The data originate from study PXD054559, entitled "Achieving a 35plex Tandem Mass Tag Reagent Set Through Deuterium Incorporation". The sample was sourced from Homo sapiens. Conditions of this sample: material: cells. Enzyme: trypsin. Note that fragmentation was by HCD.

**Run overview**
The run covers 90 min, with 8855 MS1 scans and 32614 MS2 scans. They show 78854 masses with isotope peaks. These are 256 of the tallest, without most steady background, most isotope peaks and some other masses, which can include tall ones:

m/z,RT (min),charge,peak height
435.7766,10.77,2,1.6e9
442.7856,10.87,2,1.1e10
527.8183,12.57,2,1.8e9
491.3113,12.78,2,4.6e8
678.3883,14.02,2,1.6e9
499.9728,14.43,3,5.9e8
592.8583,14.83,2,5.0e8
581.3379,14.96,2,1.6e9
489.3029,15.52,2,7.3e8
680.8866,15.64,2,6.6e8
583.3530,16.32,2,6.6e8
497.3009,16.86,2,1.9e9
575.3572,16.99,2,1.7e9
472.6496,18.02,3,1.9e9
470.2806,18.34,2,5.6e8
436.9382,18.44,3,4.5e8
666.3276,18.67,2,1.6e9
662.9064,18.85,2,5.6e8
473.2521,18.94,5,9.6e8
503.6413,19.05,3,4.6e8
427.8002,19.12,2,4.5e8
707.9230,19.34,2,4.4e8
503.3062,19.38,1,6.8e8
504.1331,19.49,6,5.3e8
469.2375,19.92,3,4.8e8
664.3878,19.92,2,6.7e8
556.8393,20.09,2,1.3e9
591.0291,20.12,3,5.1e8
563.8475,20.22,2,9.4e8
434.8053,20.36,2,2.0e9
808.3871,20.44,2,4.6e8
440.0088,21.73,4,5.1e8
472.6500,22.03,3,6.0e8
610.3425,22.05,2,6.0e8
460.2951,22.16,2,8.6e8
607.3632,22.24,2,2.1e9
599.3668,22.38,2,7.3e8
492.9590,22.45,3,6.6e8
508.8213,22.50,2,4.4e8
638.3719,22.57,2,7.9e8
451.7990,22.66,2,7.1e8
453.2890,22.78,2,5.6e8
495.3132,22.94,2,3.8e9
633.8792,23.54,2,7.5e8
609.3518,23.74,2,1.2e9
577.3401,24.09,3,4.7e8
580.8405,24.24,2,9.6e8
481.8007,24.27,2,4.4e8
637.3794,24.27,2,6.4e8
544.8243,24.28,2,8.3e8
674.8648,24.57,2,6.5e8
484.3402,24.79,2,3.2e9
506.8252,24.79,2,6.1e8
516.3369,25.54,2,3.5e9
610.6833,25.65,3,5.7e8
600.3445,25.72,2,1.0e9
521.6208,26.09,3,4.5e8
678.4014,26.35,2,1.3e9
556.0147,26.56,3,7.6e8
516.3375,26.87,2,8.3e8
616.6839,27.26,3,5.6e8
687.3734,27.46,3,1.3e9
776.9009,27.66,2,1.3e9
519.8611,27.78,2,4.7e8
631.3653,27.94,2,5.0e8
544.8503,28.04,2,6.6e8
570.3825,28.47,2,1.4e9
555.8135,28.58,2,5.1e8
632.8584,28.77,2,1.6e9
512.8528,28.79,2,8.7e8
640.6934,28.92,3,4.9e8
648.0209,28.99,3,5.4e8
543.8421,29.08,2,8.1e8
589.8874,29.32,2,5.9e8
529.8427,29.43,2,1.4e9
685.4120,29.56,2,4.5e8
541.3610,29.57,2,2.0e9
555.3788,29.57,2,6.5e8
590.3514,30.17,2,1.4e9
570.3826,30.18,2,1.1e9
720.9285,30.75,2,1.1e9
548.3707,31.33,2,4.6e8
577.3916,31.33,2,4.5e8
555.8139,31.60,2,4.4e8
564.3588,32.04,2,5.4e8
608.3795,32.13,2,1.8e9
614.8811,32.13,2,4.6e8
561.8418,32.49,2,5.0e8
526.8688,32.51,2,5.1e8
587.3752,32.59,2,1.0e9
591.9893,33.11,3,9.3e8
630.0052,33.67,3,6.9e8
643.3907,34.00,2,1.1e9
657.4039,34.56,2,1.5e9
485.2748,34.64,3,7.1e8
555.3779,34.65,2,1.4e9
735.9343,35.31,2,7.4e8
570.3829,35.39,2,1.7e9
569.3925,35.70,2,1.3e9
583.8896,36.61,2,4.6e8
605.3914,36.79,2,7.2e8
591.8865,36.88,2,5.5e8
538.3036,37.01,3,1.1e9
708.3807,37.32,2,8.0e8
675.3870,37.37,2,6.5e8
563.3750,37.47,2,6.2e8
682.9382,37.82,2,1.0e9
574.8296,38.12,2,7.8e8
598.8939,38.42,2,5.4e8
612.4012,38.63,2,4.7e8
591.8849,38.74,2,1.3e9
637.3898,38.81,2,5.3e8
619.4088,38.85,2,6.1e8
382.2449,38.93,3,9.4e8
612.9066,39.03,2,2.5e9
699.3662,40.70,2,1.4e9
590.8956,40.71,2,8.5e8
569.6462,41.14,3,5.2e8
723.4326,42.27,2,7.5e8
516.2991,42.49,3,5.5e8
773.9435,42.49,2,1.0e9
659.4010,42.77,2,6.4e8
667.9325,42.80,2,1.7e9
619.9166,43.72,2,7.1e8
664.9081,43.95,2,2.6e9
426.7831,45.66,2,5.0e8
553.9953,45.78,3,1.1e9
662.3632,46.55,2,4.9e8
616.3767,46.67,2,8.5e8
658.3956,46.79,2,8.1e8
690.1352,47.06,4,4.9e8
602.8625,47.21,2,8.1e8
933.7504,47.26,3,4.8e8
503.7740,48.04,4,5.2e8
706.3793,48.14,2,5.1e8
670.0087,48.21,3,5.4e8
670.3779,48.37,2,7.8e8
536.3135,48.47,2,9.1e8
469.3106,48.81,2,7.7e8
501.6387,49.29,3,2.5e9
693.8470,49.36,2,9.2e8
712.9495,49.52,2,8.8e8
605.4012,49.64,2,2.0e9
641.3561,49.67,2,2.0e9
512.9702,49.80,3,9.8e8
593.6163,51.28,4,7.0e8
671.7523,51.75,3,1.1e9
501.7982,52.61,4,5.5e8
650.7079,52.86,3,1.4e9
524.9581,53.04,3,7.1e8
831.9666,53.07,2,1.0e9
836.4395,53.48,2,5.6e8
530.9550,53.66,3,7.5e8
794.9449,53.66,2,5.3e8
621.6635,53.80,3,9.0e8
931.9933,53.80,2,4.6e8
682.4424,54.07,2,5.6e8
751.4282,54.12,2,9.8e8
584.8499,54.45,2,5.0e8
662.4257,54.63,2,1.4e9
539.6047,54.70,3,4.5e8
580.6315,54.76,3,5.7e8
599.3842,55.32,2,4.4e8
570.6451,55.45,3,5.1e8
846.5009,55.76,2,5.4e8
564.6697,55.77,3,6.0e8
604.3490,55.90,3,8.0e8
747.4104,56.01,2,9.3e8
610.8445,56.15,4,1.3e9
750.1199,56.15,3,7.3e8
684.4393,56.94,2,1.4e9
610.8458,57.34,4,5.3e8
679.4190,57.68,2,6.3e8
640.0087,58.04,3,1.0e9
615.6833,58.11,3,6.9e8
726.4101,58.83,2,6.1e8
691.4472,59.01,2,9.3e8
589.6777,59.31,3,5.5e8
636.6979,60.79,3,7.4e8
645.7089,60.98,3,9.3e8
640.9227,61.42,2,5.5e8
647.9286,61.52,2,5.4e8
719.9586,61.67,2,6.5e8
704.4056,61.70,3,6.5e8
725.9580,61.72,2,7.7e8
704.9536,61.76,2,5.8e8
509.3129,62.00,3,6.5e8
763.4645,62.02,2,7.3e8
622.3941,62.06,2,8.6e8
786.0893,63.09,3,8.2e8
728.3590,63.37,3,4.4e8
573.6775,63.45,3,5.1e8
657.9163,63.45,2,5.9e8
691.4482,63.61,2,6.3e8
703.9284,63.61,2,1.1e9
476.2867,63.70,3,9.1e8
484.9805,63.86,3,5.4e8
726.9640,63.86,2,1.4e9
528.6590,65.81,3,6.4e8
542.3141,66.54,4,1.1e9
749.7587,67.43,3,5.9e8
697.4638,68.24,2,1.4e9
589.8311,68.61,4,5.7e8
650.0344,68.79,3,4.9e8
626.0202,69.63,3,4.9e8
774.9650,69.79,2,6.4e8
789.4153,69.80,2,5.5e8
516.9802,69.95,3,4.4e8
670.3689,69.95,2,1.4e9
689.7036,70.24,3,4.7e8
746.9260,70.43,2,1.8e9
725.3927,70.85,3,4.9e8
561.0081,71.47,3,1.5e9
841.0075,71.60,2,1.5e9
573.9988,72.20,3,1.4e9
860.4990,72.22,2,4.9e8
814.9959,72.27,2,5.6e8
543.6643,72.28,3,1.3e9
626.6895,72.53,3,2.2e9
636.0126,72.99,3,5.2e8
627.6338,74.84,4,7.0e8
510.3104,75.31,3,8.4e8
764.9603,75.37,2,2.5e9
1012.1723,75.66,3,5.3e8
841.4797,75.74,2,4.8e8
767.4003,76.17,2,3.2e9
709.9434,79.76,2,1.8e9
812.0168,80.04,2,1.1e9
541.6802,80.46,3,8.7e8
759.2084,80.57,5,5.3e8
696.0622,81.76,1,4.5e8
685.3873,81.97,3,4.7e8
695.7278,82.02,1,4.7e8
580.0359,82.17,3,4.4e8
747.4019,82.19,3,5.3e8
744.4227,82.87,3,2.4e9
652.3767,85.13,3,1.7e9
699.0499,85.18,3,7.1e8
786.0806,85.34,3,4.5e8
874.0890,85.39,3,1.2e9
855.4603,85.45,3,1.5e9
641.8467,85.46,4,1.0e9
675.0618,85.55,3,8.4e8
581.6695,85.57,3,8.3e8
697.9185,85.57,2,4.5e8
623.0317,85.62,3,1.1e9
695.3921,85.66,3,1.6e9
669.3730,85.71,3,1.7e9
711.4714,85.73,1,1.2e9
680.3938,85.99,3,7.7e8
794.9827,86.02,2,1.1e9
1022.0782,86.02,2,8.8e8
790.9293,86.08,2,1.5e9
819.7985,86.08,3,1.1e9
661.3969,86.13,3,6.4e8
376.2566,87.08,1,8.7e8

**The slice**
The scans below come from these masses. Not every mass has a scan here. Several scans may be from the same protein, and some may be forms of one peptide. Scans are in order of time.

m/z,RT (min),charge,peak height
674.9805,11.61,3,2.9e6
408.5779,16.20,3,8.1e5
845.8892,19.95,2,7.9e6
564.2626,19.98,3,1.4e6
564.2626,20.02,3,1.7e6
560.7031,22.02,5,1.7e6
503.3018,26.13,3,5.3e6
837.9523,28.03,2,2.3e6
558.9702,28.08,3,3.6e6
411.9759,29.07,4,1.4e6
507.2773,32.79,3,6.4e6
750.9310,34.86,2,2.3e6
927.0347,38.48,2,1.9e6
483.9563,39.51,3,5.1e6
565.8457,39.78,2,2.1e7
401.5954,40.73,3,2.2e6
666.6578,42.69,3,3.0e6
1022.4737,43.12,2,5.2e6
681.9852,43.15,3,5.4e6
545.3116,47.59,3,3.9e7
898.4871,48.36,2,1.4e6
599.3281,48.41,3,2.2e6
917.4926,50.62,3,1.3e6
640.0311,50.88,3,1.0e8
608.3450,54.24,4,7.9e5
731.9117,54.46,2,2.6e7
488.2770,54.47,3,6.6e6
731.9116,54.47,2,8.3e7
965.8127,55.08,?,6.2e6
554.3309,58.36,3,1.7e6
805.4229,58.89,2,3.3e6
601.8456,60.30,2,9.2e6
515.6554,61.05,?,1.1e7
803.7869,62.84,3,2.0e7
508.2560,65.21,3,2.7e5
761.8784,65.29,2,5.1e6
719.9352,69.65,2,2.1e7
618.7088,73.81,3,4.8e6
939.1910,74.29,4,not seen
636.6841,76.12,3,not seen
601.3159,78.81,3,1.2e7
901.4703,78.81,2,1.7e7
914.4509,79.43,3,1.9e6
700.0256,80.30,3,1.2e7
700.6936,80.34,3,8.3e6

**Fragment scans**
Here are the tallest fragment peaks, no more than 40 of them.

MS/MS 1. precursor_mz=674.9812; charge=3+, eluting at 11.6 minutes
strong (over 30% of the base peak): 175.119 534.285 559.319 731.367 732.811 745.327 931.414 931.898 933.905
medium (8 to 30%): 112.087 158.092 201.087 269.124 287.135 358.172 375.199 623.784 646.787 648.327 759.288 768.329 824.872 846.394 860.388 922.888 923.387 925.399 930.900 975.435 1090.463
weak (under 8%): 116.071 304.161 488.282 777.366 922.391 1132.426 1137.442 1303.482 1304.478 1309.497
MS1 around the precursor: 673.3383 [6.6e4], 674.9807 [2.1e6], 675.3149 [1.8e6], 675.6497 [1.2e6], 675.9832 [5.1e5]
Peptide call: (+304.21)-GGDGGERDEDGDALAER, probability 99%
Labelled peaks: 175.119 [y1], 304.161 [y2], 375.199 [y3], 488.282 [y4], 559.319 [y5], 731.367 [y7], 846.394 [y8], 975.435 [y9], 1090.463 [y10], 623.784 [y11^2], 745.327 [y14^2], 534.285 [b3], 648.327 [b5], 777.366 [b6], 646.787 [b10^2], 732.811 [b12^2], 768.329 [b13^2], 824.872 [b14^2], 860.388 [b15^2], 158.092 [y1-17], 287.135 [y2-17], 358.172 [y3-17], 201.087 [AE internal], 112.087 [imm. R-17]

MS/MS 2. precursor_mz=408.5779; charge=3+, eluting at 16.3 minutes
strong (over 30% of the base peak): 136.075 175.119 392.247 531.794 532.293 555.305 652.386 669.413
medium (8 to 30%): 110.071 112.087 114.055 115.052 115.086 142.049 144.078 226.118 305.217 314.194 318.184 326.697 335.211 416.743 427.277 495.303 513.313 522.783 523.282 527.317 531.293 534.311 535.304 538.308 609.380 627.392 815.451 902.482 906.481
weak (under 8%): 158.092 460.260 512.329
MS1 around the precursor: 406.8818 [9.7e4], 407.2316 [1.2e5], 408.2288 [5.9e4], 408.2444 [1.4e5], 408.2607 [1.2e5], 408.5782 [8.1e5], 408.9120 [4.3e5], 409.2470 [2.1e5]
Peptide call: (+304.21)-SYPQLRR, probability 90%
Labelled peaks: 175.119 [y1], 669.413 [y5], 335.211 [y5^2], 416.743 [y6^2], 392.247 [b1], 555.305 [b2], 158.092 [y1-17], 314.194 [y2-17], 427.277 [y3-17], 652.386 [y5-17], 326.697 [y5-17^2], 815.451 [y6-17], 527.317 [a2], 226.118 [PQ internal], 495.303 [PQLR internal], 112.087 [imm. R-17], 136.075 [imm. Y]

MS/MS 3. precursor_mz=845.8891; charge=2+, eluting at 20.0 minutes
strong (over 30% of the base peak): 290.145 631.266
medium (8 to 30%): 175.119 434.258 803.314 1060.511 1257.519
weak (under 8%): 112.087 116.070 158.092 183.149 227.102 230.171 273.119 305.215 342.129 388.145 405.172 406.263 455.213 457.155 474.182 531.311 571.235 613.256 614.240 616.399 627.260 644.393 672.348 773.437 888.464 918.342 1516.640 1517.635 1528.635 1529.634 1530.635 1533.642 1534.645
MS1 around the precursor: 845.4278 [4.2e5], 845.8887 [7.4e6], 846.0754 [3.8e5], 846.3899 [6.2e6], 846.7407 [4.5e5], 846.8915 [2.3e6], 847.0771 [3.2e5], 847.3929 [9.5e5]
Peptide call: (+304.21)-EPLEDGDPEDDR, probability 99%
Labelled peaks: 175.119 [y1], 290.145 [y2], 405.172 [y3], 631.266 [y5], 803.314 [y7], 918.342 [y8], 1257.519 [y11], 434.258 [b1], 531.311 [b2], 644.393 [b3], 773.437 [b4], 888.464 [b5], 1060.511 [b7], 158.092 [y1-17], 273.119 [y2-17], 388.145 [y3-17], 613.256 [y5-18], 614.240 [y5-17], 406.263 [a1], 616.399 [a3], 227.102 [PE internal], 342.129 [DPE internal], 455.213 [PLED internal], 457.155 [DPED internal], 627.260 [PLEDGD internal], 112.087 [imm. R-17], 305.215 [intact tag]

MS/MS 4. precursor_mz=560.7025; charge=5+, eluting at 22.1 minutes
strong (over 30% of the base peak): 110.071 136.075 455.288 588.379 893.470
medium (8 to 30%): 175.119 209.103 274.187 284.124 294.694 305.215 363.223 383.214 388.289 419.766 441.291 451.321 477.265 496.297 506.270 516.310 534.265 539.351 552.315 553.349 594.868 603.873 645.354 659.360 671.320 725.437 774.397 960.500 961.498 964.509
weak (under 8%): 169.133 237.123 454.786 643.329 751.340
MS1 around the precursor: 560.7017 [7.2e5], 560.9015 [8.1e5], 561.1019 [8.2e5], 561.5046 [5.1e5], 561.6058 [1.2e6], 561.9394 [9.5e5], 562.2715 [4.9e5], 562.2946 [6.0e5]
Peptide call: (+304.21)-GDK(+304.21)PVTYEEAHAPHYIAHR, probability 99%
Labelled peaks: 175.119 [y1], 383.214 [y3], 496.297 [y4], 659.360 [y5], 893.470 [y7], 964.509 [y8], 477.265 [b2], 455.288 [b3^2], 553.349 [b5^2], 603.873 [b6^2], 594.868 [b6-18^2], 209.103 [AH internal], 110.071 [imm. H], 136.075 [imm. Y], 305.215 [intact tag]

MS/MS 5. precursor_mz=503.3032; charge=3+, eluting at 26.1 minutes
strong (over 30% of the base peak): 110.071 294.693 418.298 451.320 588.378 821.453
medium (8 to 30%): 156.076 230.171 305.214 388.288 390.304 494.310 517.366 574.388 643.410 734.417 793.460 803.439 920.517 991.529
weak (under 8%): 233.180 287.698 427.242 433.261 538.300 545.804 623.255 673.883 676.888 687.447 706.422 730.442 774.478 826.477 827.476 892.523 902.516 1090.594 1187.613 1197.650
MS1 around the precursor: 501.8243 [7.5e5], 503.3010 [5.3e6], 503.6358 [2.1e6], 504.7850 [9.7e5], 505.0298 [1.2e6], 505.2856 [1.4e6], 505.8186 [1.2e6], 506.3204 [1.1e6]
Peptide call: (+304.21)-IVGC(+57.02)SVHK(+304.21), probability 99%
Labelled peaks: 451.320 [y1], 588.378 [y2], 294.693 [y2^2], 687.447 [y3], 774.478 [y4], 991.529 [y6], 1090.594 [y7], 545.804 [y7^2], 418.298 [b1], 517.366 [b2], 574.388 [b3], 734.417 [b4], 821.453 [b5], 920.517 [b6], 803.439 [b5-18], 902.516 [b6-18], 390.304 [a1], 706.422 [a4], 793.460 [a5], 892.523 [a6], 110.071 [imm. H], 305.214 [intact tag]

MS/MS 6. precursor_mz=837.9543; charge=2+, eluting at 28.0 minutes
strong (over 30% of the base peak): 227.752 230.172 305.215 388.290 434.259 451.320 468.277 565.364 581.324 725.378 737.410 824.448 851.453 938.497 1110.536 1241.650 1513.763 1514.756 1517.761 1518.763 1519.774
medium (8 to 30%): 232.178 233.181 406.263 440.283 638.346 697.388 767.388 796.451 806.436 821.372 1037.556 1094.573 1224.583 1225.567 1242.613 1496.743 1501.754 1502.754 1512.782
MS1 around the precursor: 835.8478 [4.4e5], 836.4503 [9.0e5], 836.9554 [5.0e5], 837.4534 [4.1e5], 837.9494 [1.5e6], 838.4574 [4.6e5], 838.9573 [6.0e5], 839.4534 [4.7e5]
Peptide call: (+304.21)-EFGSVNGDNK(+304.21), probability 99%
Labelled peaks: 451.320 [y1], 565.364 [y2], 737.410 [y4], 851.453 [y5], 1037.556 [y7], 1094.573 [y8], 1241.650 [y9], 434.259 [b1], 581.324 [b2], 638.346 [b3], 725.378 [b4], 824.448 [b5], 938.497 [b6], 1110.536 [b8], 1224.583 [b9], 806.436 [b5-18], 406.263 [a1], 697.388 [a4], 796.451 [a5], 305.215 [intact tag]

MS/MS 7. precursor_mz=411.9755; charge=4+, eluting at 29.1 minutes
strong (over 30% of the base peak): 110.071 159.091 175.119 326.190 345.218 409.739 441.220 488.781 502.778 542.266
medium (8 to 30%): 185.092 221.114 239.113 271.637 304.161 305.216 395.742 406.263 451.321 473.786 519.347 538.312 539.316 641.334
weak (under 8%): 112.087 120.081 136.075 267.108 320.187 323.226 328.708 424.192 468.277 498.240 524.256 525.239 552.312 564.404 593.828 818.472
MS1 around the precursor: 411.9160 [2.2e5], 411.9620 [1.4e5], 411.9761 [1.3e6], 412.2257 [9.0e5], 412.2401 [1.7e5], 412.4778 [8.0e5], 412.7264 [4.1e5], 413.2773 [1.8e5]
Peptide call: (+304.21)-RLDEWVTHER, probability 99%
Labelled peaks: 175.119 [y1], 304.161 [y2], 441.220 [y3], 221.114 [y3^2], 542.266 [y4], 271.637 [y4^2], 641.334 [y5], 345.218 [b3^2], 818.472 [b4], 409.739 [b4^2], 502.778 [b5^2], 552.312 [b6^2], 424.192 [y3-17], 524.256 [y4-18], 525.239 [y4-17], 593.828 [b7-18^2], 239.113 [TH internal], 267.108 [HE internal], 110.071 [imm. H], 112.087 [imm. R-17], 159.091 [imm. W], 305.216 [intact tag]

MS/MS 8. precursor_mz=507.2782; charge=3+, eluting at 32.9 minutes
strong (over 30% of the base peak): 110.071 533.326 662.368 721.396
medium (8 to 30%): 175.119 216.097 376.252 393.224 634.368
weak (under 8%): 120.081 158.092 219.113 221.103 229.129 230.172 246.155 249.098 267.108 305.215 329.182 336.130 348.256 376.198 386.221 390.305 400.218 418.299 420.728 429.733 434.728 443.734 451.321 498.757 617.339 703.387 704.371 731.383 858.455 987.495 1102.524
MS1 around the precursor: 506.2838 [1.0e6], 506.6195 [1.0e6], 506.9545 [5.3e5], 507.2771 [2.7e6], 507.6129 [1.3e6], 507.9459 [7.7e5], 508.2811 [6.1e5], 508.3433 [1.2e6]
Peptide call: (+304.21)-LDEHSQIFAR, probability 99%
Labelled peaks: 175.119 [y1], 246.155 [y2], 393.224 [y3], 634.368 [y5], 721.396 [y6], 858.455 [y7], 429.733 [y7^2], 987.495 [y8], 1102.524 [y9], 418.299 [b1], 533.326 [b2], 662.368 [b3], 400.218 [b4^2], 443.734 [b5^2], 158.092 [y1-17], 229.129 [y2-17], 376.198 [y3-17], 617.339 [y5-17], 703.387 [y6-18], 704.371 [y6-17], 420.728 [y7-18^2], 434.728 [b5-18^2], 498.757 [b6-18^2], 390.305 [a1], 216.097 [SQ internal], 219.113 [FA internal], 249.098 [EH-18 internal], 267.108 [EH internal], 329.182 [SQI internal], 110.071 [imm. H], 120.081 [imm. F], 305.215 [intact tag]

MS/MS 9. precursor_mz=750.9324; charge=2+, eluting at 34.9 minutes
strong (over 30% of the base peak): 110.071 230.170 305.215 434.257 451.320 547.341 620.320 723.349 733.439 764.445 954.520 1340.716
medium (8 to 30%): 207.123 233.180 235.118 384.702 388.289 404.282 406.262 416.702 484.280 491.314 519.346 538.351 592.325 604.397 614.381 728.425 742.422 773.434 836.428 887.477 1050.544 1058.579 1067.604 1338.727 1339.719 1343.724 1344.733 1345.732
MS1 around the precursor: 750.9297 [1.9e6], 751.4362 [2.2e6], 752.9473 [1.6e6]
Peptide call: (+304.21)-ELPENYK(+304.21), probability 99%
Labelled peaks: 451.320 [y1], 614.381 [y2], 728.425 [y3], 954.520 [y5], 1067.604 [y6], 434.257 [b1], 547.341 [b2], 773.434 [b4], 887.477 [b5], 1050.544 [b6], 406.262 [a1], 519.346 [a2], 742.422 [prec-17^2], 305.215 [intact tag]

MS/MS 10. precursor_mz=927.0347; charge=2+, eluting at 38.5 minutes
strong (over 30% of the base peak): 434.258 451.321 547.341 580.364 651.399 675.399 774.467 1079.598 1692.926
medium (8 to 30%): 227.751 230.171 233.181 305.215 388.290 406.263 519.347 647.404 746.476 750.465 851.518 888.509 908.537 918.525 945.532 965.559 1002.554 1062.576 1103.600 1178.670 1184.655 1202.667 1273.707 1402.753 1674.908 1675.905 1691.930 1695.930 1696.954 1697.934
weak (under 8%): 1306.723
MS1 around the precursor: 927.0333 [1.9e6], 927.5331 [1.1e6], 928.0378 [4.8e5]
Peptide call: (+304.21)-EIQVNGGTVAEK(+304.21), probability 99%
Labelled peaks: 451.321 [y1], 580.364 [y2], 651.399 [y3], 750.465 [y4], 851.518 [y5], 908.537 [y6], 965.559 [y7], 1079.598 [y8], 1178.670 [y9], 1306.723 [y10], 434.258 [b1], 547.341 [b2], 675.399 [b3], 774.467 [b4], 888.509 [b5], 945.532 [b6], 1002.554 [b7], 1103.600 [b8], 1202.667 [b9], 1273.707 [b10], 1402.753 [b11], 1062.576 [y8-17], 1184.655 [b9-18], 406.263 [a1], 519.347 [a2], 647.404 [a3], 746.476 [a4], 918.525 [prec-17^2], 305.215 [intact tag]

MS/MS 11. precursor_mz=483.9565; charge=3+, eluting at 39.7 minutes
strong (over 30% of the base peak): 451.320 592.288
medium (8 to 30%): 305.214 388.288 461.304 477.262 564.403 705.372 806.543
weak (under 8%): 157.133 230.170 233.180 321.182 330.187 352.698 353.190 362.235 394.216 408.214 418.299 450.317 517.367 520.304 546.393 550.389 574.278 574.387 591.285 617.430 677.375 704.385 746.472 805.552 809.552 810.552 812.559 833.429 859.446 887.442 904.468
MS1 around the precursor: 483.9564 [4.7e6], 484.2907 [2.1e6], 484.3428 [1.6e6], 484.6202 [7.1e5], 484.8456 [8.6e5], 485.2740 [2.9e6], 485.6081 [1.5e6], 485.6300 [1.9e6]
Peptide call: none found

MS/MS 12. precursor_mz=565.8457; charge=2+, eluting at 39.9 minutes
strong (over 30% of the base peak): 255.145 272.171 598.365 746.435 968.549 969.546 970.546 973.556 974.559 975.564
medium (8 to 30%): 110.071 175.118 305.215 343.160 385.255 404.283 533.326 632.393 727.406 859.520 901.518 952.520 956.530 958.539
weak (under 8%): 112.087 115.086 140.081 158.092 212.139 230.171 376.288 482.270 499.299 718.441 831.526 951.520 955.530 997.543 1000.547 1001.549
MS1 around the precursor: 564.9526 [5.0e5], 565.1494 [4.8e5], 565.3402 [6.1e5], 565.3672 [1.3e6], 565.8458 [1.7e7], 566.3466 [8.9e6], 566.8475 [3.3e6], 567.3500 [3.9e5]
Peptide call: (+304.21)-VEVNIPR, probability 99%
Labelled peaks: 175.118 [y1], 272.171 [y2], 385.255 [y3], 499.299 [y4], 598.365 [y5], 727.406 [y6], 404.283 [b1], 533.326 [b2], 632.393 [b3], 746.435 [b4], 859.520 [b5], 158.092 [y1-17], 255.145 [y2-17], 482.270 [y4-17], 376.288 [a1], 718.441 [a4], 831.526 [a5], 343.160 [EVN internal], 112.087 [imm. R-17], 305.215 [intact tag]

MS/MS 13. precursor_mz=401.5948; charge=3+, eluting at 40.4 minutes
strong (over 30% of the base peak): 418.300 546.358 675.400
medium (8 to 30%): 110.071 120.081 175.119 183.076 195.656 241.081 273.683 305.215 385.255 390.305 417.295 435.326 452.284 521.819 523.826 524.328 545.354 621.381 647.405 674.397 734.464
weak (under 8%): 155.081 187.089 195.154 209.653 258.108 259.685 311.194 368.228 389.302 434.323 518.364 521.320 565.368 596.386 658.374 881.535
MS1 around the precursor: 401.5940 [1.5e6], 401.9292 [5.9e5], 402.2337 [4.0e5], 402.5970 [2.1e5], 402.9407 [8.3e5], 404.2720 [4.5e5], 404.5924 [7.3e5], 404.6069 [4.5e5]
Peptide call: (+304.21)-FLPRPIR, probability 90%
Labelled peaks: 175.119 [y1], 385.255 [y3], 452.284 [b1], 565.368 [b2], 368.228 [y3-17], 524.328 [y4-17], 621.381 [y5-17], 311.194 [y5-17^2], 734.464 [y6-17], 120.081 [imm. F], 305.215 [intact tag]

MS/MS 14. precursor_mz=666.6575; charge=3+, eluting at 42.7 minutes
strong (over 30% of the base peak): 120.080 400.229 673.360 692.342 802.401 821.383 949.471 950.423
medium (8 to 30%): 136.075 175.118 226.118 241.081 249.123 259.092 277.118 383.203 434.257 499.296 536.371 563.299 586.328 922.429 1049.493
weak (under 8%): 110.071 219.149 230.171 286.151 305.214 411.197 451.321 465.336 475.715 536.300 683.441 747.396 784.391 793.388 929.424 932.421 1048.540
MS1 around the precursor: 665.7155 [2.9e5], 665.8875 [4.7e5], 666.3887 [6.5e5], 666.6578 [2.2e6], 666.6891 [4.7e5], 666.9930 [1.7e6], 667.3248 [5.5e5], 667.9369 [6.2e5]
Peptide call: (+304.21)-EEEEEVFESSVPQR, probability 99%
Labelled peaks: 175.118 [y1], 400.229 [y3], 499.296 [y4], 586.328 [y5], 673.360 [y6], 802.401 [y7], 949.471 [y8], 1048.540 [y9], 434.257 [b1], 563.299 [b2], 692.342 [b3], 821.383 [b4], 950.423 [b5], 1049.493 [b6], 286.151 [y2-17], 383.203 [y3-17], 784.391 [y7-18], 932.421 [b5-18], 793.388 [a4], 922.429 [a5], 226.118 [PQ internal], 241.081 [EE-18 internal], 249.123 [FE-28 internal], 259.092 [EE internal], 277.118 [FE internal], 120.080 [imm. F], 305.214 [intact tag]

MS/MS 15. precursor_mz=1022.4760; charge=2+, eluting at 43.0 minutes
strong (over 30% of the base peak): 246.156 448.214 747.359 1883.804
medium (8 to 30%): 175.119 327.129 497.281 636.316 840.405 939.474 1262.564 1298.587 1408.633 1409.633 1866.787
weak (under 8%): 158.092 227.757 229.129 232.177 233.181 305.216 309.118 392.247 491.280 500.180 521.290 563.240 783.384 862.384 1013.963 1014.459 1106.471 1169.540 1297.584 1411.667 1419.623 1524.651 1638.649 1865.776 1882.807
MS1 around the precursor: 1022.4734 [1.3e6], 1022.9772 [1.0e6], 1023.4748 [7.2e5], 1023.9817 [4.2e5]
Peptide call: (+304.21)-SEDFGVNEDLADSDAR, probability 99%
Labelled peaks: 175.119 [y1], 246.156 [y2], 448.214 [y4], 563.240 [y5], 747.359 [y7], 862.384 [y8], 1408.633 [y13], 392.247 [b1], 521.290 [b2], 636.316 [b3], 783.384 [b4], 840.405 [b5], 939.474 [b6], 1297.584 [b9], 158.092 [y1-17], 229.129 [y2-17], 1013.963 [prec-17^2], 305.216 [intact tag], 1014.459 [prec-17^2+i]

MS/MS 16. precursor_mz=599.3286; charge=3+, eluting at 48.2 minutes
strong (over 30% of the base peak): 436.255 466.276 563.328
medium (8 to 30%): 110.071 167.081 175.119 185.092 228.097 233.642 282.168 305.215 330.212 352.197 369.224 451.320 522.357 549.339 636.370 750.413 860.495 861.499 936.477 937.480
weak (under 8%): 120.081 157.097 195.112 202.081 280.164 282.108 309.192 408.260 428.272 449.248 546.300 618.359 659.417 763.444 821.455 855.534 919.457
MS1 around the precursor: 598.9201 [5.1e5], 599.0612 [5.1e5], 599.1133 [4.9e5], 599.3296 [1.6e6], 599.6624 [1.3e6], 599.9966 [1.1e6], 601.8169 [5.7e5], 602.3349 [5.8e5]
Peptide call: (+304.21)-MISNADPSIPPPPR, probability 99%
Labelled peaks: 175.119 [y1], 369.224 [y3], 466.276 [y4], 233.642 [y4^2], 563.328 [y5], 282.168 [y5^2], 763.444 [y7], 860.495 [y8], 436.255 [b1], 549.339 [b2], 636.370 [b3], 750.413 [b4], 821.455 [b5], 936.477 [b6], 352.197 [y3-17], 449.248 [y4-17], 546.300 [y5-17], 618.359 [b3-18], 919.457 [b6-17], 408.260 [a1], 157.097 [PS-28 internal], 167.081 [PS-18 internal], 185.092 [PS internal], 195.112 [PP internal], 202.081 [SN internal], 305.215 [intact tag], 937.480 [b6+i]

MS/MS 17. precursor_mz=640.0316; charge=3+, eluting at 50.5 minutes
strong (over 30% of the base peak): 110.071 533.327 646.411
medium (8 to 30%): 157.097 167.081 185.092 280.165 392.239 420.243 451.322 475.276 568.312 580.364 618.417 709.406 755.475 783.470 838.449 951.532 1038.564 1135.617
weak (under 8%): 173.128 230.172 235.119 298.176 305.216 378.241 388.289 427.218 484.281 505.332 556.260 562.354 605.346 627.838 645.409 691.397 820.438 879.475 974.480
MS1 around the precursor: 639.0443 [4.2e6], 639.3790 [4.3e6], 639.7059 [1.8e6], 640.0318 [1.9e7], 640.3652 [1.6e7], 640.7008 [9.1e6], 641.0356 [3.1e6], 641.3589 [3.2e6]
Peptide call: (+304.21)-DLLHPSLEEEK(+304.21), probability 99%
Labelled peaks: 451.322 [y1], 580.364 [y2], 709.406 [y3], 838.449 [y4], 951.532 [y5], 1038.564 [y6], 1135.617 [y7], 568.312 [y7^2], 420.243 [b1], 533.327 [b2], 646.411 [b3], 783.470 [b4], 392.239 [b4^2], 484.281 [b6^2], 605.346 [b8^2], 562.354 [y2-18], 691.397 [y3-18], 820.438 [y4-18], 627.838 [y8-18^2], 475.276 [b6-18^2], 505.332 [a2], 618.417 [a3], 755.475 [a4], 157.097 [PS-28 internal], 167.081 [PS-18 internal], 185.092 [PS internal], 235.119 [HP internal], 280.165 [PSL-18 internal], 298.176 [PSL internal], 427.218 [PSLE internal], 556.260 [PSLEE internal], 110.071 [imm. H], 305.216 [intact tag]

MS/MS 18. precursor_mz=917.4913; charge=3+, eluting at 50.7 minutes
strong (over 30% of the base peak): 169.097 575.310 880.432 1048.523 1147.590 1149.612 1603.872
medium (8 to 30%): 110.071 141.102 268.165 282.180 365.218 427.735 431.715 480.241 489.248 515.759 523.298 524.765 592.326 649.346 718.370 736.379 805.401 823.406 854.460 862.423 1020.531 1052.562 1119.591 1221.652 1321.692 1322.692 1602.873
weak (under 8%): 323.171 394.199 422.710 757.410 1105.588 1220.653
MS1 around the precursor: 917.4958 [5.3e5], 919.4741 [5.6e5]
Peptide call: (+304.21)-GTEGSSGPAVPAITAPPTPPHPPGPR isolated at M+1, probability 99%
Labelled peaks: 523.298 [y5], 757.410 [y7], 854.460 [y8], 427.735 [y8^2], 1052.562 [y10], 1149.612 [y11], 575.310 [y11^2], 1220.653 [y12], 1321.692 [y13], 1602.873 [y16], 592.326 [b3], 649.346 [b4], 736.379 [b5], 823.406 [b6], 880.432 [b7], 1048.523 [b9], 1147.590 [b10], 718.370 [b5-18], 805.401 [b6-18], 862.423 [b7-18], 1020.531 [a9], 1119.591 [a10], 141.102 [PA-28 internal], 169.097 [PA internal], 268.165 [PAV internal], 282.180 [PAI internal], 365.218 [PAVP internal], 110.071 [imm. H], 1221.652 [y12+i], 1322.692 [y13+i], 1603.872 [y16+i]

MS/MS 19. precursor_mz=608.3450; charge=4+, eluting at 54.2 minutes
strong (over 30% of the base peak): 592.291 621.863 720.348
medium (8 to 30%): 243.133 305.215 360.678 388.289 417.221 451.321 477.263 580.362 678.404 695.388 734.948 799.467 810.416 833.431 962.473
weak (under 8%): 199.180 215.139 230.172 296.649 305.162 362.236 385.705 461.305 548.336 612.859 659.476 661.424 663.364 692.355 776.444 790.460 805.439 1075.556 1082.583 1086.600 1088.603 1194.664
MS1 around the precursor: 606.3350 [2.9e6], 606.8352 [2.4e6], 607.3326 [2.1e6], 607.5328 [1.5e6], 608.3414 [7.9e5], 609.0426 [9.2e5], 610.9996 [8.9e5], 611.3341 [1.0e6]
Peptide call: (+304.21)-GDDQLELIK(+304.21)DDEK(+304.21), probability 99%
Labelled peaks: 451.321 [y1], 580.362 [y2], 695.388 [y3], 810.416 [y4], 621.863 [y5^2], 678.404 [y6^2], 734.948 [y7^2], 799.467 [y8^2], 362.236 [b1], 477.263 [b2], 592.291 [b3], 720.348 [b4], 833.431 [b5], 962.473 [b6], 1075.556 [b7], 612.859 [y5-18^2], 790.460 [y8-18^2], 692.355 [a4], 805.439 [a5], 215.139 [LE-28 internal], 243.133 [LE internal], 548.336 [K(+304.21)D internal], 659.476 [LIK(+304.21) internal], 661.424 [IK(+304.21)D internal], 663.364 [K(+304.21)DD internal], 776.444 [IK(+304.21)DD internal], 305.215 [intact tag]

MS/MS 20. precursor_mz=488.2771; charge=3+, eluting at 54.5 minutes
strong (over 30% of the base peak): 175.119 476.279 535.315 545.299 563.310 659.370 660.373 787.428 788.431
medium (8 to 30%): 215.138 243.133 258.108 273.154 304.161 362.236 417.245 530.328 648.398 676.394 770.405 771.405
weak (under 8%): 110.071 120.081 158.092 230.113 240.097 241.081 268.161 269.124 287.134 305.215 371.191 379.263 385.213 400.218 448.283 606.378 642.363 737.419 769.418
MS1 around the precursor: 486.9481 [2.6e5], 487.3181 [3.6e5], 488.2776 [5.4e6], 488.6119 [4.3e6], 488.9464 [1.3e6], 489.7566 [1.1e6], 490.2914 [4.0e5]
Peptide call: (+304.21)-GNSLQEILER, probability 99%
Labelled peaks: 175.119 [y1], 304.161 [y2], 417.245 [y3], 530.328 [y4], 659.370 [y5], 787.428 [y6], 362.236 [b1], 476.279 [b2], 563.310 [b3], 676.394 [b4], 158.092 [y1-17], 287.134 [y2-17], 400.218 [y3-17], 769.418 [y6-18], 770.405 [y6-17], 385.213 [y6-18^2], 545.299 [b3-18], 448.283 [a2], 535.315 [a3], 648.398 [a4], 215.138 [EI-28 internal], 230.113 [QE-28 internal], 240.097 [QE-18 internal], 243.133 [EI internal], 258.108 [QE internal], 371.191 [LQE internal], 305.215 [intact tag]

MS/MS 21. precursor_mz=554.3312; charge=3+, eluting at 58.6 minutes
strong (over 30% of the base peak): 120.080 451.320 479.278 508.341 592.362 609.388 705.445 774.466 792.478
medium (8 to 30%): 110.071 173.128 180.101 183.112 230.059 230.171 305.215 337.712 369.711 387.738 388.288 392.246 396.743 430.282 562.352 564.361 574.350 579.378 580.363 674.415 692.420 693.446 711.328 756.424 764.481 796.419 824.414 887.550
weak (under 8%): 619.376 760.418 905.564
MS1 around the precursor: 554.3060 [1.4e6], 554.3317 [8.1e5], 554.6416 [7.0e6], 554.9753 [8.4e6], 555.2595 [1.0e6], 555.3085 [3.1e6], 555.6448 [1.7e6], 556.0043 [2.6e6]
Peptide call: (+304.21)-SSLLSLM(+15.99)TGK(+304.21), probability 99%
Labelled peaks: 451.320 [y1], 508.341 [y2], 609.388 [y3], 756.424 [y4], 392.246 [b1], 479.278 [b2], 592.362 [b3], 705.445 [b4], 792.478 [b5], 905.564 [b6], 369.711 [y4-18^2], 574.350 [b3-18], 774.466 [b5-18], 887.550 [b6-18], 564.361 [a3], 764.481 [a5], 305.215 [intact tag]

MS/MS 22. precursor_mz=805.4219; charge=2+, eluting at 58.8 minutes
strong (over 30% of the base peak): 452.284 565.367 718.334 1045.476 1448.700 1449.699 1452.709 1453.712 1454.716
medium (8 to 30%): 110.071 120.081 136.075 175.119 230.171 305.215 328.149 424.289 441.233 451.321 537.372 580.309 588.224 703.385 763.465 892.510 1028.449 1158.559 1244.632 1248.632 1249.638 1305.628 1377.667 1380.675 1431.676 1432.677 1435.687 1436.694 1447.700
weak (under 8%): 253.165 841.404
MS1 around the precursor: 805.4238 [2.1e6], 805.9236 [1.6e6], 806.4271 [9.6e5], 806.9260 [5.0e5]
Peptide call: (+304.21)-FLPTELREDEG, probability 99%
Labelled peaks: 718.334 [y6], 1045.476 [y9], 1158.559 [y10], 452.284 [b1], 565.367 [b2], 763.465 [b4], 892.510 [b5], 703.385 [b9^2], 588.224 [y5-17], 1028.449 [y9-17], 424.289 [a1], 537.372 [a2], 328.149 [PTE internal], 441.233 [LPTE internal], 120.081 [imm. F], 305.215 [intact tag]

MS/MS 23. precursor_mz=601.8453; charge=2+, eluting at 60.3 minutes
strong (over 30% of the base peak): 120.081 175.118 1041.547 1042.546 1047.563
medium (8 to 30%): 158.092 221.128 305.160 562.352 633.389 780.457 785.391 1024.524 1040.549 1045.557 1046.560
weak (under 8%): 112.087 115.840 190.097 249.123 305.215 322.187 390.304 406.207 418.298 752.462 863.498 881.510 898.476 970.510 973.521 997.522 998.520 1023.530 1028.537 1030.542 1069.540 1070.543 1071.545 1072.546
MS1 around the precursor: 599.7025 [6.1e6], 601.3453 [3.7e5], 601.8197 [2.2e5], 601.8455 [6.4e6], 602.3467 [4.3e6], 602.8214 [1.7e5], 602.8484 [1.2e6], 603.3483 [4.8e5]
Peptide call: (+304.21)-LGSAFTFR, probability 99%
Labelled peaks: 175.118 [y1], 322.187 [y2], 785.391 [y7], 418.298 [b1], 562.352 [b3], 633.389 [b4], 780.457 [b5], 881.510 [b6], 158.092 [y1-17], 305.160 [y2-17], 406.207 [y3-17], 863.498 [b6-18], 390.304 [a1], 752.462 [a5], 112.087 [imm. R-17], 120.081 [imm. F], 305.215 [intact tag]

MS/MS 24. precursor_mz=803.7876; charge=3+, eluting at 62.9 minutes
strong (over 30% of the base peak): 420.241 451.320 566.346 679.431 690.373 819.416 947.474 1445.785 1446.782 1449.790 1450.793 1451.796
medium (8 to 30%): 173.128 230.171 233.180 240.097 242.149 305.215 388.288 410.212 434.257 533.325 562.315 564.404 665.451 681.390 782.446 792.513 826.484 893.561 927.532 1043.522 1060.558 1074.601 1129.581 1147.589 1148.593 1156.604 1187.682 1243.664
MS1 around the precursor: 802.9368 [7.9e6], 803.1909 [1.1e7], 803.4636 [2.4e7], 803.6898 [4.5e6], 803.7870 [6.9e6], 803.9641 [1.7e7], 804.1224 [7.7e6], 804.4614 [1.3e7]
Peptide call: (+304.21)-EQQEQLSLQQTIIDK(+304.21), probability 99%
Labelled peaks: 451.320 [y1], 566.346 [y2], 679.431 [y3], 792.513 [y4], 893.561 [y5], 434.257 [b1], 562.315 [b2], 690.373 [b3], 819.416 [b4], 947.474 [b5], 1060.558 [b6], 1147.589 [b7], 1043.522 [b6-17], 1129.581 [b7-18], 242.149 [QL internal], 305.215 [intact tag], 1148.593 [b7+i]

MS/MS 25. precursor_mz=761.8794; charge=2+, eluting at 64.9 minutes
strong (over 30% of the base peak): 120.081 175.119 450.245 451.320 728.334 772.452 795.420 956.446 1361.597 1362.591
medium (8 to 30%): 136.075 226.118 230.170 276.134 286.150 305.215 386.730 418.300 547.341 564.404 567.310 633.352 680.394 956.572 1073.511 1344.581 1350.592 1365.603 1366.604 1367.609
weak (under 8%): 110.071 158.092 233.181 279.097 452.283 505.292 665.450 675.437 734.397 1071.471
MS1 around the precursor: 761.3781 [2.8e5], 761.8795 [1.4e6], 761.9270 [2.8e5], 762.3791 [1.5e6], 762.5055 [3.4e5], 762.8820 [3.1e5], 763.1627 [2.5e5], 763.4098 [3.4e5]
Peptide call: (+304.21)-FDLDYDFQR, probability 99%
Labelled peaks: 175.119 [y1], 450.245 [y3], 728.334 [y5], 956.446 [y7], 1071.471 [y8], 452.283 [b1], 567.310 [b2], 680.394 [b3], 795.420 [b4], 1073.511 [b6], 158.092 [y1-17], 286.150 [y2-17], 276.134 [FQ internal], 279.097 [DY internal], 120.081 [imm. F], 136.075 [imm. Y], 305.215 [intact tag]

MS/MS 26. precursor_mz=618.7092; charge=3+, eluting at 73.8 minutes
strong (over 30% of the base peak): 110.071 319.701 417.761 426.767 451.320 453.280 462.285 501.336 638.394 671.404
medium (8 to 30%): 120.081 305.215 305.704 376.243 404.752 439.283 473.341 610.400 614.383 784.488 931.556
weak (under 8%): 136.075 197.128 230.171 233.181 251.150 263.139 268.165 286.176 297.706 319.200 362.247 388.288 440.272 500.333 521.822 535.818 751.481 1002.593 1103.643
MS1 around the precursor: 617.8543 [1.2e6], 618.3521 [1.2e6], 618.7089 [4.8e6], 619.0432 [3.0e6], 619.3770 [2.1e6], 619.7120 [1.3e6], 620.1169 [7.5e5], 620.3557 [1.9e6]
Peptide call: (+304.21)-PVHLTAFLGYK(+304.21), probability 99%
Labelled peaks: 451.320 [y1], 614.383 [y2], 671.404 [y3], 784.488 [y4], 931.556 [y5], 1002.593 [y6], 1103.643 [y7], 501.336 [b2], 638.394 [b3], 319.701 [b3^2], 751.481 [b4], 376.243 [b4^2], 426.767 [b5^2], 462.285 [b6^2], 535.818 [b7^2], 417.761 [b5-18^2], 453.280 [b6-18^2], 473.341 [a2], 610.400 [a3], 251.150 [HL internal], 268.165 [LTA-18 internal], 286.176 [LTA internal], 110.071 [imm. H], 120.081 [imm. F], 136.075 [imm. Y], 305.215 [intact tag]

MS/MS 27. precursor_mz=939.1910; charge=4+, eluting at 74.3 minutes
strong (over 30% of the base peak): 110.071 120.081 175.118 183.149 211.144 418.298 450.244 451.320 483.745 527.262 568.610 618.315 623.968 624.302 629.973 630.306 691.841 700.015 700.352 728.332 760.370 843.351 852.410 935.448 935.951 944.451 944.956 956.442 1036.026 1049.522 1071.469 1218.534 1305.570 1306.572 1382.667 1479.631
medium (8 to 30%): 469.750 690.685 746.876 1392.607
Against scan 25, the neutral mass is about 2230.99 Da heavier. The peaks in common include that scan's y1, y3, y5, y7 and y8.
Peptide call: (+304.21)-SAAEM(+15.99)YGSVTEHPSPSPLLSSSFDLDYDFQR, probability 90%
Labelled peaks: 175.118 [y1], 450.244 [y3], 728.332 [y5], 956.442 [y7], 1071.469 [y8], 1218.534 [y9], 1305.570 [y10], 1392.607 [y11], 1479.631 [y12], 1382.667 [b11-64], 110.071 [imm. H], 120.081 [imm. F], 1306.572 [y10+i]

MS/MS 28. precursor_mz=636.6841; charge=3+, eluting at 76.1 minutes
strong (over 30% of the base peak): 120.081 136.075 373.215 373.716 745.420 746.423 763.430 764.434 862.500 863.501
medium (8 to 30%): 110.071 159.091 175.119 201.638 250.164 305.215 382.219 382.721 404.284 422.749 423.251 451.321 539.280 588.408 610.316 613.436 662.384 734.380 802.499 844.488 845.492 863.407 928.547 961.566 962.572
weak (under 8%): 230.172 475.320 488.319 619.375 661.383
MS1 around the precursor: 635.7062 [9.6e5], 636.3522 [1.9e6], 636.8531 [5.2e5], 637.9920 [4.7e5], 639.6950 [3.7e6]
Peptide call: (+304.21)-SM(+15.99)AEQIEADVILLR, probability 90%
Labelled peaks: 175.119 [y1], 613.436 [y5], 928.547 [y8], 539.280 [b2], 610.316 [b3], 305.215 [intact tag]

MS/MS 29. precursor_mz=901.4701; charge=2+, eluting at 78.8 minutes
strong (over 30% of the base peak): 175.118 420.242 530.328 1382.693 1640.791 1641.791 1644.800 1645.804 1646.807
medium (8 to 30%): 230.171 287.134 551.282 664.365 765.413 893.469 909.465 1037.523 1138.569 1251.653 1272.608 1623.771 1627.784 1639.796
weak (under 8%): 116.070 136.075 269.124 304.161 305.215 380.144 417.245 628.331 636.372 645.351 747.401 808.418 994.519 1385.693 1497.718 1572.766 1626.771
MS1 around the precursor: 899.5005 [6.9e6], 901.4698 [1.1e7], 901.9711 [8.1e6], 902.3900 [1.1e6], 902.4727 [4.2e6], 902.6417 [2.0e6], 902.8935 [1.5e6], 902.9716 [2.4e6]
Peptide call: (+304.21)-DMLTQTYDLIER, probability 99%
Labelled peaks: 175.118 [y1], 304.161 [y2], 417.245 [y3], 530.328 [y4], 645.351 [y5], 808.418 [y6], 909.465 [y7], 1037.523 [y8], 1138.569 [y9], 1251.653 [y10], 1382.693 [y11], 420.242 [b1], 551.282 [b2], 664.365 [b3], 765.413 [b4], 893.469 [b5], 994.519 [b6], 1272.608 [b8], 1385.693 [b9], 287.134 [y2-17], 628.331 [y5-17], 747.401 [b4-18], 636.372 [a3], 380.144 [TYD internal], 136.075 [imm. Y], 305.215 [intact tag]

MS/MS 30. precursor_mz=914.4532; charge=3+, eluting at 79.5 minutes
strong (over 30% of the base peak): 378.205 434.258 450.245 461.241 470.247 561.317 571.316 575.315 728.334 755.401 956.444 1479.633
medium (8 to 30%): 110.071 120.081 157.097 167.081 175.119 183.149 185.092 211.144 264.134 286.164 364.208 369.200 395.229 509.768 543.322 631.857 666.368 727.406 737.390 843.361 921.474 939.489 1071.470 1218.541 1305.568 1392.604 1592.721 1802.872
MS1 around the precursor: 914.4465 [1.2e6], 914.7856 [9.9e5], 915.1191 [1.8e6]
Compared with scan 25, this peptide measures about 1218.59 Da heavier. Recurring here: that scan's y1, y3, y5, y7 and y8.
Peptide call: (+304.21)-EHPSPSPLLSSSFDLDYDFQR, probability 99%
Labelled peaks: 175.119 [y1], 450.245 [y3], 728.334 [y5], 843.361 [y6], 956.444 [y7], 1071.470 [y8], 1218.541 [y9], 1305.568 [y10], 1392.604 [y11], 1479.633 [y12], 1592.721 [y13], 1802.872 [y15], 434.258 [b1], 571.316 [b2], 286.164 [b2^2], 755.401 [b4], 378.205 [b4^2], 939.489 [b6], 470.247 [b6^2], 575.315 [b8^2], 631.857 [b9^2], 737.390 [b4-18], 369.200 [b4-18^2], 921.474 [b6-18], 461.241 [b6-18^2], 509.768 [b7-18^2], 666.368 [b10-18^2], 543.322 [a2], 727.406 [a4], 157.097 [PS-28 internal], 167.081 [PS-18 internal], 183.149 [PL-28 internal], 185.092 [PS internal], 211.144 [PL internal], 395.229 [PSPL internal], 110.071 [imm. H], 120.081 [imm. F]

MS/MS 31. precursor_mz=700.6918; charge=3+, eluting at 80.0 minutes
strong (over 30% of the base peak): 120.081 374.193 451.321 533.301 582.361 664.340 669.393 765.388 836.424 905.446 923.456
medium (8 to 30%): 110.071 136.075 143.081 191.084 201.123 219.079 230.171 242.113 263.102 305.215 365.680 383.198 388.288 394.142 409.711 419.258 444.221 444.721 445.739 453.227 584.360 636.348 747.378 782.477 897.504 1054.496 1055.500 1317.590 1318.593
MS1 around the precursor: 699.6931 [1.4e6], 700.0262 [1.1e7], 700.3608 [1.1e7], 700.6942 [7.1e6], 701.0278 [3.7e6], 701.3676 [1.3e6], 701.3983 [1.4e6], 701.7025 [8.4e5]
Peptide call: (+304.21)-NNMTASMFDLSMK(+304.21) isolated at M+2, probability 99%
Labelled peaks: 451.321 [y1], 582.361 [y2], 669.393 [y3], 782.477 [y4], 897.504 [y5], 419.258 [b1], 533.301 [b2], 664.340 [b3], 765.388 [b4], 836.424 [b5], 923.456 [b6], 1054.496 [b7], 747.378 [b4-18], 905.446 [b6-18], 636.348 [a3], 191.084 [SM-28 internal], 201.123 [LS internal], 219.079 [SM internal], 263.102 [FD internal], 394.142 [MFD internal], 120.081 [imm. F], 305.215 [intact tag], 1055.500 [b7+i]

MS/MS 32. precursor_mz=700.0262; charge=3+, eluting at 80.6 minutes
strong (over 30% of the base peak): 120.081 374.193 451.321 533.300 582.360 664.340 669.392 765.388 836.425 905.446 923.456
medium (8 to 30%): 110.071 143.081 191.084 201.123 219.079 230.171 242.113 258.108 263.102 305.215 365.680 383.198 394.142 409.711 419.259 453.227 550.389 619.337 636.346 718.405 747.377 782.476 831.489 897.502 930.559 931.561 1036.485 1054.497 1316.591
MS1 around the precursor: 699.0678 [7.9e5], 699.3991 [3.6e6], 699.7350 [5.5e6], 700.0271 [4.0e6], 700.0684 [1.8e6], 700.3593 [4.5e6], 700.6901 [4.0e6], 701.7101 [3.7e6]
Peptide call: (+304.21)-NNMTASMFDLSMK(+304.21), probability 99%
Labelled peaks: 451.321 [y1], 582.360 [y2], 669.392 [y3], 782.476 [y4], 897.502 [y5], 419.259 [b1], 533.300 [b2], 664.340 [b3], 765.388 [b4], 836.425 [b5], 923.456 [b6], 1054.497 [b7], 1316.591 [b9], 747.377 [b4-18], 905.446 [b6-18], 1036.485 [b7-18], 636.346 [a3], 191.084 [SM-28 internal], 201.123 [LS internal], 219.079 [SM internal], 263.102 [FD internal], 394.142 [MFD internal], 120.081 [imm. F], 305.215 [intact tag]

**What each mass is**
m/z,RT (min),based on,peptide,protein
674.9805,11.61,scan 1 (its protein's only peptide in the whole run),(+304.21)-GGDGGERDEDGDALAER,FAM241A (rests on one peptide)
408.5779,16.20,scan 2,(+304.21)-SYPQLRR,ANXA1
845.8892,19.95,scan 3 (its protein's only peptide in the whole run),(+304.21)-EPLEDGDPEDDR,PWP1 (rests on one peptide)
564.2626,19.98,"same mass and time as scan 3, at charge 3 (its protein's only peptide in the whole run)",(+304.21)-EPLEDGDPEDDR,PWP1 (rests on one peptide)
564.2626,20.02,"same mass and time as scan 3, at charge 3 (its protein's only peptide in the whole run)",(+304.21)-EPLEDGDPEDDR,PWP1 (rests on one peptide)
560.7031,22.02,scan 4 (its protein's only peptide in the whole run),(+304.21)-GDK(+304.21)PVTYEEAHAPHYIAHR,MRPS24 (rests on one peptide)
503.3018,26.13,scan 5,(+304.21)-IVGC(+57.02)SVHK(+304.21),HNRNPC (or a close relative)
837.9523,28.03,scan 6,(+304.21)-EFGSVNGDNK(+304.21),KLC2
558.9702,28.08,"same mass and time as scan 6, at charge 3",(+304.21)-EFGSVNGDNK(+304.21),KLC2
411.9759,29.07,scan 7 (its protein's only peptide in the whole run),(+304.21)-RLDEWVTHER,KAT5 (rests on one peptide)
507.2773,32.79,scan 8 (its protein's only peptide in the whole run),(+304.21)-LDEHSQIFAR,TICAM1 (rests on one peptide)
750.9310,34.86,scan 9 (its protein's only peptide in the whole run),(+304.21)-ELPENYK(+304.21),NUDT6 (rests on one peptide)
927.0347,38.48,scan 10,(+304.21)-EIQVNGGTVAEK(+304.21),RPL3
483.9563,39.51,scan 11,no label,-
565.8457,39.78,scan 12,(+304.21)-VEVNIPR,PELO
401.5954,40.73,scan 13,(+304.21)-FLPRPIR,GTF3C1
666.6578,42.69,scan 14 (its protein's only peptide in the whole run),(+304.21)-EEEEEVFESSVPQR,BUB1B (rests on one peptide)
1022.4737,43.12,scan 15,(+304.21)-SEDFGVNEDLADSDAR,ANXA1
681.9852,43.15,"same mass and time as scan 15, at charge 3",(+304.21)-SEDFGVNEDLADSDAR,ANXA1
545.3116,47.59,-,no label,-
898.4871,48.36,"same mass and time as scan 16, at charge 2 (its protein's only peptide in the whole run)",(+304.21)-MISNADPSIPPPPR,EPS8 (rests on one peptide)
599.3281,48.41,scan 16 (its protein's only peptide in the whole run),(+304.21)-MISNADPSIPPPPR,EPS8 (rests on one peptide)
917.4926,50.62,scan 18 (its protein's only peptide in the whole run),(+304.21)-GTEGSSGPAVPAITAPPTPPHPPGPR isolated at M+1,PHLDB3 (rests on one peptide)
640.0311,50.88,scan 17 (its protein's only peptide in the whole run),(+304.21)-DLLHPSLEEEK(+304.21),RPS27L (rests on one peptide)
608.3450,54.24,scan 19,(+304.21)-GDDQLELIK(+304.21)DDEK(+304.21),HNRNPC (or a close relative)
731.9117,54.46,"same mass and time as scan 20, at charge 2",(+304.21)-GNSLQEILER,HDLBP
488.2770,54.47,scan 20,(+304.21)-GNSLQEILER,HDLBP
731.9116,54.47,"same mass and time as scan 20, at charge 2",(+304.21)-GNSLQEILER,HDLBP
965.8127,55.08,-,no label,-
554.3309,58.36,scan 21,(+304.21)-SSLLSLM(+15.99)TGK(+304.21),RAB11FIP1
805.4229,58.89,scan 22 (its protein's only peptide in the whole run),(+304.21)-FLPTELREDEG,TLN2 (rests on one peptide)
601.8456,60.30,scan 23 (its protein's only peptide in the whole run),(+304.21)-LGSAFTFR,KIF1B (rests on one peptide)
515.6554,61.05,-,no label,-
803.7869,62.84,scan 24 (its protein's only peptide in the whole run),(+304.21)-EQQEQLSLQQTIIDK(+304.21),TANK (rests on one peptide)
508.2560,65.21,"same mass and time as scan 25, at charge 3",(+304.21)-FDLDYDFQR,HNRNPC
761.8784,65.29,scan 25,(+304.21)-FDLDYDFQR,HNRNPC
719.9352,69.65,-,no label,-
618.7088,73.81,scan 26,(+304.21)-PVHLTAFLGYK(+304.21),RPL3 (or a close relative)
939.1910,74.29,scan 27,(+304.21)-SAAEM(+15.99)YGSVTEHPSPSPLLSSSFDLDYDFQR,HNRNPC
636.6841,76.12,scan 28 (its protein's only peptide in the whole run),(+304.21)-SM(+15.99)AEQIEADVILLR,GTPBP1 (rests on one peptide)
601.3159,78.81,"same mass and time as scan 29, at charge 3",(+304.21)-DMLTQTYDLIER,GTF3C1
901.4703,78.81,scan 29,(+304.21)-DMLTQTYDLIER,GTF3C1
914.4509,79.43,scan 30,(+304.21)-EHPSPSPLLSSSFDLDYDFQR,HNRNPC
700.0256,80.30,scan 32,(+304.21)-NNMTASMFDLSMK(+304.21),RAB11FIP1 (or a close relative)
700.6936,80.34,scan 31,(+304.21)-NNMTASMFDLSMK(+304.21) isolated at M+2,RAB11FIP1 (or a close relative)

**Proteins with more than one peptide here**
- Scans 2 and 15: 2 peptides of Annexin A1 (ANXA1, P04083). These scans cover residues 189-204 and 229-235 of its 346 residues.
- Scans 5, 19, 25, 27 and 30: 5 peptides of Heterogeneous nuclear ribonucleoproteins C1/C2 (HNRNPC, P07910). These scans cover residues 43-50, 100-130 and 276-288 of its 306 residues. 2 of the peptides could also come from a close relative.
- Scans 10 and 26: 2 peptides of Large ribosomal subunit protein uL3 (RPL3, P39023). These scans cover residues 40-50 and 182-193 of its 403 residues. 1 of the peptides could also come from a close relative.
- Scans 13 and 29: 2 peptides of General transcription factor 3C polypeptide 1 (GTF3C1, Q12789). These scans cover residues 367-378 and 946-952 of its 2109 residues.
- Scans 21, 31 and 32: 2 peptides of Rab11 family-interacting protein 1 (RAB11FIP1, Q6WKZ4). These scans cover residues 151-163 and 434-443 of its 1283 residues. 1 of the peptides could also come from a close relative.